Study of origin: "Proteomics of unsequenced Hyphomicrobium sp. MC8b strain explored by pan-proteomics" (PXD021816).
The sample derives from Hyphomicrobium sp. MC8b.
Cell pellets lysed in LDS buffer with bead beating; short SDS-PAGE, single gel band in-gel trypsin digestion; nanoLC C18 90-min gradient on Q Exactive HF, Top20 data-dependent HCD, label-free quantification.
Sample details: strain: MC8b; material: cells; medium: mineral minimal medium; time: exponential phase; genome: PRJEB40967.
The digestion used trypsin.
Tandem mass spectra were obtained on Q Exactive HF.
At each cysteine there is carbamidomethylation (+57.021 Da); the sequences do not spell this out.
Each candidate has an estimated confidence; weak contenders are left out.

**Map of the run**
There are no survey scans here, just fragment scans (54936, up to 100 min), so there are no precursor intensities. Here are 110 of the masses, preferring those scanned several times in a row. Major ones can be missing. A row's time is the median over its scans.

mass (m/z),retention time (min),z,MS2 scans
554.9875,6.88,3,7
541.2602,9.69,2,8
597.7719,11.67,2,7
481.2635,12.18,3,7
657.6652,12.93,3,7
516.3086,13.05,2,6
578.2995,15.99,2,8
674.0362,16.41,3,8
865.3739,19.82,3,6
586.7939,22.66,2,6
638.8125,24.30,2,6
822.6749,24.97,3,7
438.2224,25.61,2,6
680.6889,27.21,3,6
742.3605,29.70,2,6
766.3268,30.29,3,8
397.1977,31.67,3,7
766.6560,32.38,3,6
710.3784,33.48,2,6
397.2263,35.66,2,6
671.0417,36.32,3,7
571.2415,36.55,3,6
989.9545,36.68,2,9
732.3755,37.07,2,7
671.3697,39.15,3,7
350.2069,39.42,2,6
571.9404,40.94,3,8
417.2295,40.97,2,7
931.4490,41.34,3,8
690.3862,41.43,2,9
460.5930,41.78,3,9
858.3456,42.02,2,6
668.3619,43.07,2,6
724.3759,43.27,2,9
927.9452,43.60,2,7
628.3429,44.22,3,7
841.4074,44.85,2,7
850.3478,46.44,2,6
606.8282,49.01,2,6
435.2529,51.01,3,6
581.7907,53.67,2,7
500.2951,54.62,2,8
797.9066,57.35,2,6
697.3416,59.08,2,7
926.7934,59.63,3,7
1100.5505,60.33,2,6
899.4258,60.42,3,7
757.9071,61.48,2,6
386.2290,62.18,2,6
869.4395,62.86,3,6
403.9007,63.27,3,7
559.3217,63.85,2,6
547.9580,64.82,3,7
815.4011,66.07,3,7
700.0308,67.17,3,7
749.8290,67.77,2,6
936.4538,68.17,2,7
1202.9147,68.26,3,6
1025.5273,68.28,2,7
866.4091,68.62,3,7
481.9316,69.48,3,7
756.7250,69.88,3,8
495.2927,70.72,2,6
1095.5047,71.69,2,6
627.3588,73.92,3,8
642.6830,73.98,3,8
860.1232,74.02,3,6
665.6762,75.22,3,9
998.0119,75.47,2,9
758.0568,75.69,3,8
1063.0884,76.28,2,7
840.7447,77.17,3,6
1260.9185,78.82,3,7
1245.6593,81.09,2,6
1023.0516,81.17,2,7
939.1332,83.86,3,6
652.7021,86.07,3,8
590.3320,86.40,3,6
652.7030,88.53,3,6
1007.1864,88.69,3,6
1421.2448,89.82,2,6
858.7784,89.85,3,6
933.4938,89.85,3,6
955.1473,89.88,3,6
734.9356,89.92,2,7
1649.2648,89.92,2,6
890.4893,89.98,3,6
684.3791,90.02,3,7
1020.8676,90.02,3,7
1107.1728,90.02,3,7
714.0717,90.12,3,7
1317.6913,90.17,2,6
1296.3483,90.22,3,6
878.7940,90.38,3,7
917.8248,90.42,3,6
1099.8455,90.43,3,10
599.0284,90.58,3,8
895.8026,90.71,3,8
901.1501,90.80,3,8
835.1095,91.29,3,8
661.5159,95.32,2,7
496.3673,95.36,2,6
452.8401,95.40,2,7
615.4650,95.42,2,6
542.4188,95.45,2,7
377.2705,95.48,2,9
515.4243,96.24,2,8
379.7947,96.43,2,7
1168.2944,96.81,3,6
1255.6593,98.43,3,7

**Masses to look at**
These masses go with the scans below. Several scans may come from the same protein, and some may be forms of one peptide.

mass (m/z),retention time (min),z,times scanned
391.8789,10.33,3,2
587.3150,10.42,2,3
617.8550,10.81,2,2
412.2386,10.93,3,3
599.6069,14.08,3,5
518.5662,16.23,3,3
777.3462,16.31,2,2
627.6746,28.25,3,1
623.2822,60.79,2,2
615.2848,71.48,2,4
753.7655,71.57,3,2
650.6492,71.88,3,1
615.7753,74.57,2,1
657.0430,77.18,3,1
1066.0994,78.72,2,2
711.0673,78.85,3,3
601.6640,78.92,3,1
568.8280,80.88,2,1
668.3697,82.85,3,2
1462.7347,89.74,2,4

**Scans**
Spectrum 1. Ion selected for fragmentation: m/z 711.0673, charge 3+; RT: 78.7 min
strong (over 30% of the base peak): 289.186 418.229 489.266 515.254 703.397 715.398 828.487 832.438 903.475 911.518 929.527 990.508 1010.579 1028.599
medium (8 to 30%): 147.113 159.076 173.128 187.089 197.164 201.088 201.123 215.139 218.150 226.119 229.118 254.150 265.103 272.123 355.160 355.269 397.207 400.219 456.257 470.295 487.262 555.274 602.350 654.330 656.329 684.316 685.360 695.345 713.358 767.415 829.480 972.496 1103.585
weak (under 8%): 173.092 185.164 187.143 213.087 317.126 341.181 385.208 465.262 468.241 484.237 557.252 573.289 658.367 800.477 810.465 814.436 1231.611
Explained peaks: none
Interpretation: no reliable match

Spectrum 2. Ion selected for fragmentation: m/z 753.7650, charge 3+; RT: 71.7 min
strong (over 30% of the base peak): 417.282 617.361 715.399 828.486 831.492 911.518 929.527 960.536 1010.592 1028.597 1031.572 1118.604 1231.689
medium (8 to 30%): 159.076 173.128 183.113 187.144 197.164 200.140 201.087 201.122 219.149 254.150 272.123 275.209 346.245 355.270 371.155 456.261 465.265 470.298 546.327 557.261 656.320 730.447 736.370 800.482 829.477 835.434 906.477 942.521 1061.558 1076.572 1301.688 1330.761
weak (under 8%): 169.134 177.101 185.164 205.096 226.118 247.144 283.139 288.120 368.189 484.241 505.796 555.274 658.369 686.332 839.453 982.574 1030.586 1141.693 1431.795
Explained peaks: none
Interpretation: none found

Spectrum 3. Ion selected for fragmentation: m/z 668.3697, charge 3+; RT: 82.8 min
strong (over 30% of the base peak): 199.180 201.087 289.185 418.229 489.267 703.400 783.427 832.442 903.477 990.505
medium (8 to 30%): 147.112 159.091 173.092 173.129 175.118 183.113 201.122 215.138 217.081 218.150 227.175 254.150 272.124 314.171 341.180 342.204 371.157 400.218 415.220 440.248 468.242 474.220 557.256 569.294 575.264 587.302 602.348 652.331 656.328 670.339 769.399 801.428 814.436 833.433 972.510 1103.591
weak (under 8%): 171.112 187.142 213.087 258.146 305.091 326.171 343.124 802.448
Explained peaks: none
Interpretation: none found

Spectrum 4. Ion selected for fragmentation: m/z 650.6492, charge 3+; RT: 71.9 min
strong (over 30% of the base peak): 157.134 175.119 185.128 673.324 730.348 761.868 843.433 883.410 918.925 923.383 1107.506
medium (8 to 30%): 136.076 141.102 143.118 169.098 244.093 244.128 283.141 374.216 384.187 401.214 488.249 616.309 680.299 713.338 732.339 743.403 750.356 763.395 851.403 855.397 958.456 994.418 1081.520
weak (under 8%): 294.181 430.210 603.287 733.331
Explained peaks: none
Interpretation: no reliable match

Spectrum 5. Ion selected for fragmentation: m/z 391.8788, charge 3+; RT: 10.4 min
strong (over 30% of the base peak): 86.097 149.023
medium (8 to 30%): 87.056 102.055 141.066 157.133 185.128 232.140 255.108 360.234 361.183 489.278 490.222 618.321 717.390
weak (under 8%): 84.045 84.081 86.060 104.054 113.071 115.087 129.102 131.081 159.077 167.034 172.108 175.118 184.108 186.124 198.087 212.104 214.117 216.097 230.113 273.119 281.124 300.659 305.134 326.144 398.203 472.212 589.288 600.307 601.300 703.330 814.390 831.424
Explained peaks: {"y3 +GRK": 360.23, "y4 +E": 489.28, "y5 +E": 618.32, "y6 +V": 717.39, "y7 +N": 831.42, "b2 +LA": 185.13, "b8": 814.39, "y1-H2O": 129.10, "y3-NH3^2": 172.11, "y5-H2O": 600.31, "y5-NH3": 601.30, "y5-H2O^2": 300.66, "a2": 157.13, "internal GT-CO": 131.08, "internal GT-H2O": 141.07, "internal GT": 159.08, "internal NV-CO": 186.12, "internal TN-H2O": 198.09, "internal AGT-H2O": 212.10, "internal NV": 214.12, "internal TN": 216.10, "internal AGT": 230.11, "internal GTN-H2O": 255.11, "internal GTN": 273.12, "internal EEGR": 472.21, "imm E-H2O": 84.05, "imm K-NH3": 84.08, "imm L/I": 86.10, "imm N": 87.06, "imm E": 102.06}
Interpretation: LAGTNVEEGRK (0.99)
Protein: Succinate--CoA ligase [ADP-forming] subunit beta (sucC, A0A1I7NRW1, Hyphomicrobium facile)

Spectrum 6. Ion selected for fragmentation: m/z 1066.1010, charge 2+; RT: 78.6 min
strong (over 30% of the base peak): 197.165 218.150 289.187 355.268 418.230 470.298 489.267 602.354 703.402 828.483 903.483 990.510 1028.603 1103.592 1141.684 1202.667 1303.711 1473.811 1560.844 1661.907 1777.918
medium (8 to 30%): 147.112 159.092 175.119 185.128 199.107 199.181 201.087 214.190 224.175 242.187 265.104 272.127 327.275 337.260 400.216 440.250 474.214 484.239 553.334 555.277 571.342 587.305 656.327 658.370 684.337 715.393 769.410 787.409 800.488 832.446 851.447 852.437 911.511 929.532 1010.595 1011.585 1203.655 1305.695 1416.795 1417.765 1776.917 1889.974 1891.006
Explained peaks: none
Interpretation: no reliable match

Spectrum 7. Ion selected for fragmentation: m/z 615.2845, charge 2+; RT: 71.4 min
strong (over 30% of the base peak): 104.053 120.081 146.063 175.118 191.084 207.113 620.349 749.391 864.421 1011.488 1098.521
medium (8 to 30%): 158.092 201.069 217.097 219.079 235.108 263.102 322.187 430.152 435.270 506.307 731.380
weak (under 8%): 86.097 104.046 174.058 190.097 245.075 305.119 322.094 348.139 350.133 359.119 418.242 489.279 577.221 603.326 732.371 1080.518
Explained peaks: {"y1 +R": 175.12, "y2 +F": 322.19, "y3 +L": 435.27, "y4 +A": 506.31, "y5 +N": 620.35, "y6 +E": 749.39, "y7 +D": 864.42, "y8 +F": 1011.49, "y9 +S": 1098.52, "b2 +MS": 219.08, "y1-NH3": 158.09, "y3-NH3": 418.24, "y4-NH3": 489.28, "y5-NH3": 603.33, "y6-H2O": 731.38, "y6-NH3": 732.37, "y9-H2O": 1080.52, "b2-H2O": 201.07, "b3-H2O": 348.14, "a2": 191.08, "internal SF-CO": 207.11, "internal SF-H2O": 217.10, "internal SF": 235.11, "internal DE": 245.08, "internal FD": 263.10, "internal SFD": 350.13, "internal DEN": 359.12, "internal DENA": 430.15, "imm L/I": 86.10, "imm M": 104.05, "imm F": 120.08}
Interpretation: MSFDENALFR (0.99)
Protein: Succinate--CoA ligase [ADP-forming] subunit beta (sucC, A0A1I7NRW1, Hyphomicrobium facile)

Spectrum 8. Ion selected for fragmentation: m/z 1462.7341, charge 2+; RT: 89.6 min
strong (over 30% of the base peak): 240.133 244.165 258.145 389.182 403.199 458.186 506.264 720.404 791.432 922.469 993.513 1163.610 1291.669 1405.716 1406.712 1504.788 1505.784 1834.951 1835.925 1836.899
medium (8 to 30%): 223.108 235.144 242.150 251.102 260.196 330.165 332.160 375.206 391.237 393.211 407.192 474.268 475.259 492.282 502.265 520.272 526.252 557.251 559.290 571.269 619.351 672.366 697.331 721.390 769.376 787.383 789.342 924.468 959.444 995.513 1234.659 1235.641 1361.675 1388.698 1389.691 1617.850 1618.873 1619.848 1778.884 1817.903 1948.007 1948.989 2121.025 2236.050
Explained peaks: {"y2 +IK": 260.20, "y3 +M": 391.24, "y4 +D": 506.26, "y5 +L": 619.35, "y6 +T": 720.40, "y7 +A": 791.43, "y8 +M": 922.47, "y9 +A": 993.51, "y11 +GL": 1163.61, "y12 +A": 1234.66, "y13 +G": 1291.67, "y14 +N": 1405.72, "y15 +V": 1504.79, "y16 +I": 1617.85, "y18 +GC": 1834.95, "y19 +I": 1948.01, "b3 +GLS": 258.15, "b5 +YV": 520.27, "y14-NH3": 1388.70, "y18-NH3": 1817.90, "b3-H2O": 240.13, "b4-H2O": 403.20, "b5-H2O": 502.27, "b6-H2O": 559.29, "b7-H2O": 672.37, "b8-H2O": 787.38, "b10-H2O": 959.44, "a5": 492.28, "internal SY-CO": 223.11, "internal AGL": 242.15, "internal SY": 251.10, "internal TLD": 330.17, "internal SYVG": 407.19, "y14-NH3 isotope": 1389.69, "y14 isotope": 1406.71, "y15 isotope": 1505.78}
Interpretation: GLSYVGLDGDIGCIVNGAGLAMATLDMIK (0.99)
Protein: Succinate--CoA ligase [ADP-forming] subunit beta (sucC, A0A1I7NRW1, Hyphomicrobium facile)

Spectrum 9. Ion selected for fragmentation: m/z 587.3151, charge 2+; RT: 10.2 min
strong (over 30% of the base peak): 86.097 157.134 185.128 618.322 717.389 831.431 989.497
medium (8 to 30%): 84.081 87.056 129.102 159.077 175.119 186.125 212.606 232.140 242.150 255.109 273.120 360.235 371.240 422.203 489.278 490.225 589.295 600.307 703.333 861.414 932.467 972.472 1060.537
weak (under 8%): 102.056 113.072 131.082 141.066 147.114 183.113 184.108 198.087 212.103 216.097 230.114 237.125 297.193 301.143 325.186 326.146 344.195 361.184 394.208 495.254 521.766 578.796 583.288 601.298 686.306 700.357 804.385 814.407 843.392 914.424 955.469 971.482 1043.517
The same neutral mass as scan 5, at another charge and at about the same time. Shared peaks include that scan's b2, y3, y4, y5, y6 and y7.
Explained peaks: {"y1 +K": 147.11, "y3 +GR": 360.24, "y4 +E": 489.28, "y5 +E": 618.32, "y6 +V": 717.39, "y7 +N": 831.43, "y9 +GT": 989.50, "y9^2": 495.25, "y10 +A": 1060.54, "b2 +LA": 185.13, "b3 +G": 242.15, "y1-H2O": 129.10, "y5-H2O": 600.31, "y5-NH3": 601.30, "y6-NH3": 700.36, "y9-H2O": 971.48, "y9-NH3": 972.47, "y10-NH3": 1043.52, "y10-H2O^2": 521.77, "b4-H2O": 325.19, "a2": 157.13, "precursor-NH3^2": 578.80, "internal GT-CO": 131.08, "internal GT-H2O": 141.07, "internal GT": 159.08, "internal TN-H2O": 198.09, "internal AGT-H2O": 212.10, "internal TN": 216.10, "internal AGT": 230.11, "internal GTN-H2O": 255.11, "internal GTN": 273.12, "imm K-NH3": 84.08, "imm L/I": 86.10, "imm N": 87.06, "imm E": 102.06}
Interpretation: LAGTNVEEGRK (0.99)
Protein: Succinate--CoA ligase [ADP-forming] subunit beta (sucC, A0A1I7NRW1, Hyphomicrobium facile)

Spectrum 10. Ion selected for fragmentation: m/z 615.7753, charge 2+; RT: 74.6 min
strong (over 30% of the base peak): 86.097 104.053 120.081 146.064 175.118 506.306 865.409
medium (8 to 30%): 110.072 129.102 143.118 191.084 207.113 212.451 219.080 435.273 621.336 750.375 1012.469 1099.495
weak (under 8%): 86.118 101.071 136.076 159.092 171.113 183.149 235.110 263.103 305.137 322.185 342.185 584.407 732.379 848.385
Relative to scan 7, the neutral mass is about 0.98 Da heavier. Shared peaks include that scan's b2, y1, y2, y3 and y4. Shifted by that mass: scan 7's y5 to 621.34, y6 to 750.38, y7 to 865.41, y8 to 1012.47, y9 to 1099.50.
Explained peaks: {"y1 +R": 175.12, "y2 +F": 322.19, "y3 +L": 435.27, "y4 +A": 506.31, "y5 +N(+0.98)": 621.34, "y6 +E": 750.38, "y7 +D": 865.41, "y8 +F": 1012.47, "y9 +S": 1099.50, "b2 +MS": 219.08, "y6-H2O": 732.38, "y7-NH3": 848.39, "a2": 191.08, "internal FD": 263.10, "imm L/I": 86.10, "imm M": 104.05, "imm F": 120.08}
Interpretation: MSFDEN(+0.98)ALFR (0.99)
Protein: Succinate--CoA ligase [ADP-forming] subunit beta (sucC, A0A1I7NRW1, Hyphomicrobium facile)

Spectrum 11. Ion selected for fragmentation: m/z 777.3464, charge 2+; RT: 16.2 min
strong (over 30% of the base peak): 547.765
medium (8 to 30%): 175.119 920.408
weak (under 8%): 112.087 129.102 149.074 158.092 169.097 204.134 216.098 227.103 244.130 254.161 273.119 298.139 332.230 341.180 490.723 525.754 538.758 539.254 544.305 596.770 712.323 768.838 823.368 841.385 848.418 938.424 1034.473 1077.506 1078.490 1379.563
Explained peaks: {"y1 +R": 175.12, "y6": 712.32, "y7 +E": 841.39, "y9^2 +PR": 547.77, "b2 +SQ": 216.10, "b12": 1379.56, "y1-NH3": 158.09, "y2-NH3": 273.12, "y7-H2O": 823.37, "y8-NH3^2": 490.72, "y9-NH3": 1077.51, "y9-H2O^2": 538.76, "y9-NH3^2": 539.25, "y10-NH3^2": 596.77, "precursor-NH3^2": 768.84, "internal PR": 254.16, "imm R-NH3": 112.09}
Interpretation: SQEDPRETYASDR (0.90)
Protein: Succinate--CoA ligase [ADP-forming] subunit beta (sucC, A0A1I7NRW1, Hyphomicrobium facile)

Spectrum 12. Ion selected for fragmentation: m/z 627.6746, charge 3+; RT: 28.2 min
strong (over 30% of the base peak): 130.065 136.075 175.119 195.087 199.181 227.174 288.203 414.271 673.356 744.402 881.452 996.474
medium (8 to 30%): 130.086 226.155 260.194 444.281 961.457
Explained peaks: none
Interpretation: unassigned

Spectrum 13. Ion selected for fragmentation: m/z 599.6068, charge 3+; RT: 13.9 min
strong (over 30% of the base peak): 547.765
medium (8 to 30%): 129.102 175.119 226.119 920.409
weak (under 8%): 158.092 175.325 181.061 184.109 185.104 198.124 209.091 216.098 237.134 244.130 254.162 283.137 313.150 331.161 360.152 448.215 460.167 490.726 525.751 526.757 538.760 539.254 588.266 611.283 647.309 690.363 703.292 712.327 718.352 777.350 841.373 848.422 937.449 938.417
Against scan 11, this peptide measures about 243.12 Da heavier. Recurring here: scan 11's y1, y6, y7 and y9^2.
Explained peaks: {"y1 +R": 175.12, "y4 +ASD": 448.22, "y5 +Y": 611.28, "y6 +T": 712.33, "y7 +E": 841.37, "y9^2 +PR": 547.77, "y13^2": 777.35, "b2 +DK": 244.13, "b3 +S": 331.16, "b5 +QE": 588.27, "b6 +D": 703.29, "y1-NH3": 158.09, "y3-NH3": 360.15, "y4-NH3^2": 216.10, "y8-NH3^2": 490.73, "y9-H2O^2": 538.76, "y9-NH3^2": 539.25, "b2-H2O": 226.12, "b3-H2O": 313.15, "b8-H2O": 938.42, "internal PR": 254.16, "internal SQED": 460.17, "internal PRETYA": 718.35}
Interpretation: DKSQEDPRETYASDR (0.99)
Protein: Succinate--CoA ligase [ADP-forming] subunit beta (sucC, A0A1I7NRW1, Hyphomicrobium facile)

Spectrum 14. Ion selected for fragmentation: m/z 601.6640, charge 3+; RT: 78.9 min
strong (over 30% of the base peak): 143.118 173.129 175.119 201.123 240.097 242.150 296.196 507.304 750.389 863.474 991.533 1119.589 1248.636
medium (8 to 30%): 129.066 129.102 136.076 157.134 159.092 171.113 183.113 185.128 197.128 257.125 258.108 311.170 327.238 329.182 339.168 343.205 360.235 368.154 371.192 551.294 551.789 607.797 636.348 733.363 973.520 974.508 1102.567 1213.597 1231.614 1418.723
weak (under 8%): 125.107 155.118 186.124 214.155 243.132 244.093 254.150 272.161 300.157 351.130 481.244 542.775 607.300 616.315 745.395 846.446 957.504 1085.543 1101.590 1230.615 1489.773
Explained peaks: none
Interpretation: no confident match

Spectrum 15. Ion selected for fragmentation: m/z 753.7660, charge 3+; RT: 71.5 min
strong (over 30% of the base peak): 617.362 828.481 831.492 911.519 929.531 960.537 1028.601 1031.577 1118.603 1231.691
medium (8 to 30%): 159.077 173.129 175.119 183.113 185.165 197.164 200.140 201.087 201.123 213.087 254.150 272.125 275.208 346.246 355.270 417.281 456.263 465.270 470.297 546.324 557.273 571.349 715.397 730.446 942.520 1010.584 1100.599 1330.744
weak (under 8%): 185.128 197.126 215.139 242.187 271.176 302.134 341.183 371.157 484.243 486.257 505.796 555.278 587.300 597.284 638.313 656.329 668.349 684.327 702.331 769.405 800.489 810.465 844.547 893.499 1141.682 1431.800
Explained peaks: none
Interpretation: none found

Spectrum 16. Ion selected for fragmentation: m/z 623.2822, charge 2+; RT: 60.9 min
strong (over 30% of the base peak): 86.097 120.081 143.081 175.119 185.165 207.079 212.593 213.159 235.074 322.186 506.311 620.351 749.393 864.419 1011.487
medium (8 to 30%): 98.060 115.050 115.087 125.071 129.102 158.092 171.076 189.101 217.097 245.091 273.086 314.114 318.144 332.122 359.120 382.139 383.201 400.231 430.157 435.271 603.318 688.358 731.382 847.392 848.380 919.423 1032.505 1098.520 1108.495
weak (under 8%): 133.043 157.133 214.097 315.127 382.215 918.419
Compared with scan 7, the neutral mass is about 16.00 Da heavier. Shared peaks include that scan's y2, y3, y4, y5, y6, y7, y8 and y9. Shifted by that mass: scan 7's b2 to 235.07.
Explained peaks: {"y1 +R": 175.12, "y2 +F": 322.19, "y3 +L": 435.27, "y4 +A": 506.31, "y5 +N": 620.35, "y6 +E": 749.39, "y7 +D": 864.42, "y8 +F": 1011.49, "y9 +S": 1098.52, "b2 +M(+15.99)S": 235.07, "b3 +F": 382.14, "y1-NH3": 158.09, "y5-NH3": 603.32, "y6-H2O": 731.38, "y7-NH3": 847.39, "b2-CH4SO": 171.08, "b3-CH4SO": 318.14, "a2": 207.08, "internal ENA": 315.13, "internal DEN": 359.12, "internal DENA": 430.16, "imm L/I": 86.10, "imm F": 120.08}
Interpretation: M(+15.99)SFDENALFR (0.99)
Protein: Succinate--CoA ligase [ADP-forming] subunit beta (sucC, A0A1I7NRW1, Hyphomicrobium facile)

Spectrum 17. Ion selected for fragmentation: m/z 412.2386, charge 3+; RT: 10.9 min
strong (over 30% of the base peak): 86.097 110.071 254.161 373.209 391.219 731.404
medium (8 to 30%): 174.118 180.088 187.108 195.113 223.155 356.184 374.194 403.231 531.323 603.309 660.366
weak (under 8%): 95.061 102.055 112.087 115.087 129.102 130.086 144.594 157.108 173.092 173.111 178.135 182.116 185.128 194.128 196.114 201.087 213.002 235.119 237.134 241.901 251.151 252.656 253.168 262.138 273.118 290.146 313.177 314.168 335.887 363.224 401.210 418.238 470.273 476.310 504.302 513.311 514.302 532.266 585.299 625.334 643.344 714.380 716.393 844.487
Explained peaks: {"y2 +DK": 262.14, "y3 +R": 418.24, "y4 +L": 531.32, "y5 +E": 660.37, "y6 +A": 731.40, "y7 +I": 844.49, "b2 +RP": 254.16, "b3 +H": 391.22, "b3^2": 196.11, "b4 +I": 504.30, "b4^2": 252.66, "y1-H2O": 129.10, "y1-NH3": 130.09, "y3-NH3": 401.21, "y4-H2O": 513.31, "y4-NH3": 514.30, "y5-NH3": 643.34, "y6-NH3": 714.38, "b2-NH3": 237.13, "b3-H2O": 373.21, "b3-NH3": 374.19, "b3-H2O^2": 187.11, "a3": 363.22, "a4": 476.31, "internal AE-CO": 173.09, "internal IA": 185.13, "internal AE": 201.09, "internal HI-CO": 223.16, "internal PH": 235.12, "internal HI": 251.15, "internal IAE": 314.17, "internal AELR": 470.27, "imm L/I": 86.10, "imm E": 102.06, "imm H": 110.07, "imm R-NH3": 112.09}
Interpretation: RPHIAELRDK (0.99)
Protein: Succinate--CoA ligase [ADP-forming] subunit beta (sucC, A0A1I7NRW1, Hyphomicrobium facile)

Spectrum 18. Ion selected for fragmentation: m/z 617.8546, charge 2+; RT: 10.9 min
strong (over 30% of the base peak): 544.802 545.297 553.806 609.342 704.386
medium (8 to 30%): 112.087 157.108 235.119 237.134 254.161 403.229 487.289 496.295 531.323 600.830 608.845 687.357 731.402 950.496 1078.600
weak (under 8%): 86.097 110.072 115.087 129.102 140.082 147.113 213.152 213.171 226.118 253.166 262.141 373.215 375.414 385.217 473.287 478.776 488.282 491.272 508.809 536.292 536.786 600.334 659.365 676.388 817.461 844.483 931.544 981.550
Same neutral mass as scan 17, at another charge and at about the same time. Shared peaks include scan 17's b2, y2, y4, y6 and y7.
Explained peaks: {"y1 +K": 147.11, "y2 +D": 262.14, "y4 +LR": 531.32, "y6 +AE": 731.40, "y7 +I": 844.48, "y8 +H": 981.55, "y8^2": 491.27, "y9 +P": 1078.60, "b2 +RP": 254.16, "b6": 704.39, "b7 +L": 817.46, "b8^2 +R": 487.29, "b9^2 +D": 544.80, "y1-H2O": 129.10, "b2-NH3": 237.13, "b3-H2O": 373.22, "b6-NH3": 687.36, "b8-NH3^2": 478.78, "b9-NH3^2": 536.29, "a6": 676.39, "precursor-H2O^2": 608.85, "precursor-NH3^2": 609.34, "internal PH": 235.12, "internal LRD": 385.22, "imm L/I": 86.10, "imm H": 110.07, "imm R-NH3": 112.09}
Interpretation: RPHIAELRDK (0.99)
Protein: Succinate--CoA ligase [ADP-forming] subunit beta (sucC, A0A1I7NRW1, Hyphomicrobium facile)

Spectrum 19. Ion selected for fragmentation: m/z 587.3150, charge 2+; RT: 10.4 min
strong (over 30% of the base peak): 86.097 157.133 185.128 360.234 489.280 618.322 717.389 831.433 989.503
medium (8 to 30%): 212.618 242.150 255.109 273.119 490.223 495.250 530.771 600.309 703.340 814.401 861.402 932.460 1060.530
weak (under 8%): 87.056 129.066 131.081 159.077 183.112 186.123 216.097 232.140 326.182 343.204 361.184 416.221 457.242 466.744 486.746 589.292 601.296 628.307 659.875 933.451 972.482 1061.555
Same precursor as scan 9 and at about the same time. Shared peaks include that scan's y3, y4, y5, y6, y7, y9, y9^2 and y10.
Explained peaks: {"y3 +GRK": 360.23, "y4 +E": 489.28, "y5 +E": 618.32, "y6 +V": 717.39, "y7 +N": 831.43, "y7^2": 416.22, "y8^2 +T": 466.74, "y9 +G": 989.50, "y9^2": 495.25, "y10 +A": 1060.53, "y10^2": 530.77, "b2 +LA": 185.13, "b3 +G": 242.15, "b4 +T": 343.20, "b5 +N": 457.24, "b8 +VEE": 814.40, "y5-H2O": 600.31, "y5-NH3": 601.30, "y9-NH3": 972.48, "y9-NH3^2": 486.75, "a2": 157.13, "internal AG": 129.07, "internal GT-CO": 131.08, "internal GT": 159.08, "internal TN": 216.10, "internal GTN-H2O": 255.11, "internal GTN": 273.12, "imm L/I": 86.10, "imm N": 87.06}
Interpretation: LAGTNVEEGRK (0.99)
Protein: Succinate--CoA ligase [ADP-forming] subunit beta (sucC, A0A1I7NRW1, Hyphomicrobium facile)

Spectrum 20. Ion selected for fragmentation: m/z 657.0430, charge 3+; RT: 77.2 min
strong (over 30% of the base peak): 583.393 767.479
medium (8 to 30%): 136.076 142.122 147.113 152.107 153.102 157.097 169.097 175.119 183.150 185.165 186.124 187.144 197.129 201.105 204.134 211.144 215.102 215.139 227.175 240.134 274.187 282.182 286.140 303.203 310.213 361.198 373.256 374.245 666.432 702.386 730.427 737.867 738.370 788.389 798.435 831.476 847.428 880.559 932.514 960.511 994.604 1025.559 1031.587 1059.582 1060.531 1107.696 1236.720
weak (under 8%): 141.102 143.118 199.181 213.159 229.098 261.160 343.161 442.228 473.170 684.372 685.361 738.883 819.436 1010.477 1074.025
Explained peaks: {"y1 +R": 175.12, "y2 +V": 274.19, "y3 +V": 373.26, "y5 +PI": 583.39, "b2 +GV": 157.10, "b5 +VDA": 442.23, "b8 +VKE": 798.44, "b13-H2O^2": 684.37, "internal VDA": 286.14, "internal PIV": 310.21}
Interpretation: GVVDAVKELEITMPIVVR at M+1 (0.85); anything else (0.15)
Protein: Succinate--CoA ligase [ADP-forming] subunit beta (sucC, A0A1I7NRW1, Hyphomicrobium facile)

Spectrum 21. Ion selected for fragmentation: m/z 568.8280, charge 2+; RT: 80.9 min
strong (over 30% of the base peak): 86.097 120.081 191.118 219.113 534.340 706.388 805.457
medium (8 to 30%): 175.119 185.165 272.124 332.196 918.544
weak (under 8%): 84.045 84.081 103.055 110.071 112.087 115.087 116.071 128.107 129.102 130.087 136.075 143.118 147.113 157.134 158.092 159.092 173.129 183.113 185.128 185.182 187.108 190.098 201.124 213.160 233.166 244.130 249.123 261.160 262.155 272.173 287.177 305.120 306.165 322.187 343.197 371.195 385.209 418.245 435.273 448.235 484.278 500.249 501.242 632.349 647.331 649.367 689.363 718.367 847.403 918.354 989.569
Explained peaks: {"y1 +R": 175.12, "y2 +F": 322.19, "y3 +I": 435.27, "y4 +V": 534.34, "y5 +D": 649.37, "y6 +G": 706.39, "y7 +V": 805.46, "y8 +L": 918.54, "y9 +A": 989.57, "b2 +FA": 219.11, "b3 +L": 332.20, "y1-NH3": 158.09, "y3-NH3": 418.25, "y6-NH3": 689.36, "a2": 191.12, "internal AL-CO": 157.13, "internal AL": 185.13, "internal LV-CO": 185.17, "internal LV": 213.16, "internal IF-CO": 233.17, "internal IF": 261.16, "internal VGD": 272.12, "internal VGDV": 371.20, "internal LVGD": 385.21, "imm L/I": 86.10, "imm R-NH3": 112.09, "imm F": 120.08}
Interpretation: FALVGDVIFR (0.50); FALVGDVLFR (0.50)
Mass alone cannot separate the I and L versions.
Protein: Glyoxylase, beta-lactamase superfamily II (SAMN04488557_0805, A0A1I7MYZ3, Hyphomicrobium facile)

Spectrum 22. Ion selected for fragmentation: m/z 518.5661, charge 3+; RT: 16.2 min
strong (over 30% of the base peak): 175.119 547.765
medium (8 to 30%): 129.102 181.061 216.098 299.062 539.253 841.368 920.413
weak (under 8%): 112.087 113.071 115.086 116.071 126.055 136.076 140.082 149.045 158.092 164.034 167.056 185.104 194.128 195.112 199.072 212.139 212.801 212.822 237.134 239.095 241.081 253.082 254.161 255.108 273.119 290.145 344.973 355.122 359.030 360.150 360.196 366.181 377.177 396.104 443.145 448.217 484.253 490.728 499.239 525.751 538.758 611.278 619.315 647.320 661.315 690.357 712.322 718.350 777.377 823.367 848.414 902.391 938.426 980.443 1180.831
Same neutral mass as scan 11, in a different charge state and at about the same time. Shared peaks include scan 11's b2, y1, y6, y7 and y9^2.
Explained peaks: {"y1 +R": 175.12, "y2 +D": 290.15, "y3 +S": 377.18, "y4 +A": 448.22, "y5 +Y": 611.28, "y6 +T": 712.32, "y7 +E": 841.37, "y8^2 +R": 499.24, "y9^2 +P": 547.77, "b2 +SQ": 216.10, "y1-NH3": 158.09, "y2-NH3": 273.12, "y3-NH3": 360.15, "y7-H2O": 823.37, "y8-NH3": 980.44, "y8-NH3^2": 490.73, "y9-H2O^2": 538.76, "y9-NH3^2": 539.25, "b2-NH3": 199.07, "b4-NH3": 443.15, "internal PR": 254.16, "internal PRET": 484.25, "internal PRETYA": 718.35, "imm R-NH3": 112.09, "imm Y": 136.08}
Interpretation: SQEDPRETYASDR (0.99)
Protein: Succinate--CoA ligase [ADP-forming] subunit beta (sucC, A0A1I7NRW1, Hyphomicrobium facile)

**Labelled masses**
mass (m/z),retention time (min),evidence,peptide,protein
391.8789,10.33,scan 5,LAGTNVEEGRK,sucC
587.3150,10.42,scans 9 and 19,LAGTNVEEGRK,sucC
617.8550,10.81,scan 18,RPHIAELRDK,sucC
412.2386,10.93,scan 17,RPHIAELRDK,sucC
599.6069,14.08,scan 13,DKSQEDPRETYASDR,sucC
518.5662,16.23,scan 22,SQEDPRETYASDR,sucC
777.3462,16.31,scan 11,SQEDPRETYASDR,sucC
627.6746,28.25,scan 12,unlabelled,-
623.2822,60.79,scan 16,M(+15.99)SFDENALFR,sucC
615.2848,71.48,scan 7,MSFDENALFR,sucC
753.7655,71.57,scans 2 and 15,unlabelled,-
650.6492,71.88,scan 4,unlabelled,-
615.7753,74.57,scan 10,MSFDEN(+0.98)ALFR,sucC
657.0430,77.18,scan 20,GVVDAVKELEITMPIVVR at M+1,sucC
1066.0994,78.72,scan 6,unlabelled,-
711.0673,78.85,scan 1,unlabelled,-
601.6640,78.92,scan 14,unlabelled,-
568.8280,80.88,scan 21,FALVGDVIFR (I or L uncertain),"Glyoxylase, beta-lactamase superfamily II (A0A1I7MYZ3)"
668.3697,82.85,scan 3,unlabelled,-
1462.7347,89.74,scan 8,GLSYVGLDGDIGCIVNGAGLAMATLDMIK,sucC

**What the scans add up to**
- Scans 5, 7, 8, 9, 10, 11, 13, 16, 17, 18, 19, 20 and 22: 7 peptides of Succinate--CoA ligase [ADP-forming] subunit beta (sucC, A0A1I7NRW1, Hyphomicrobium facile). These scans cover residues 215-276 and 330-358 of its 388 residues.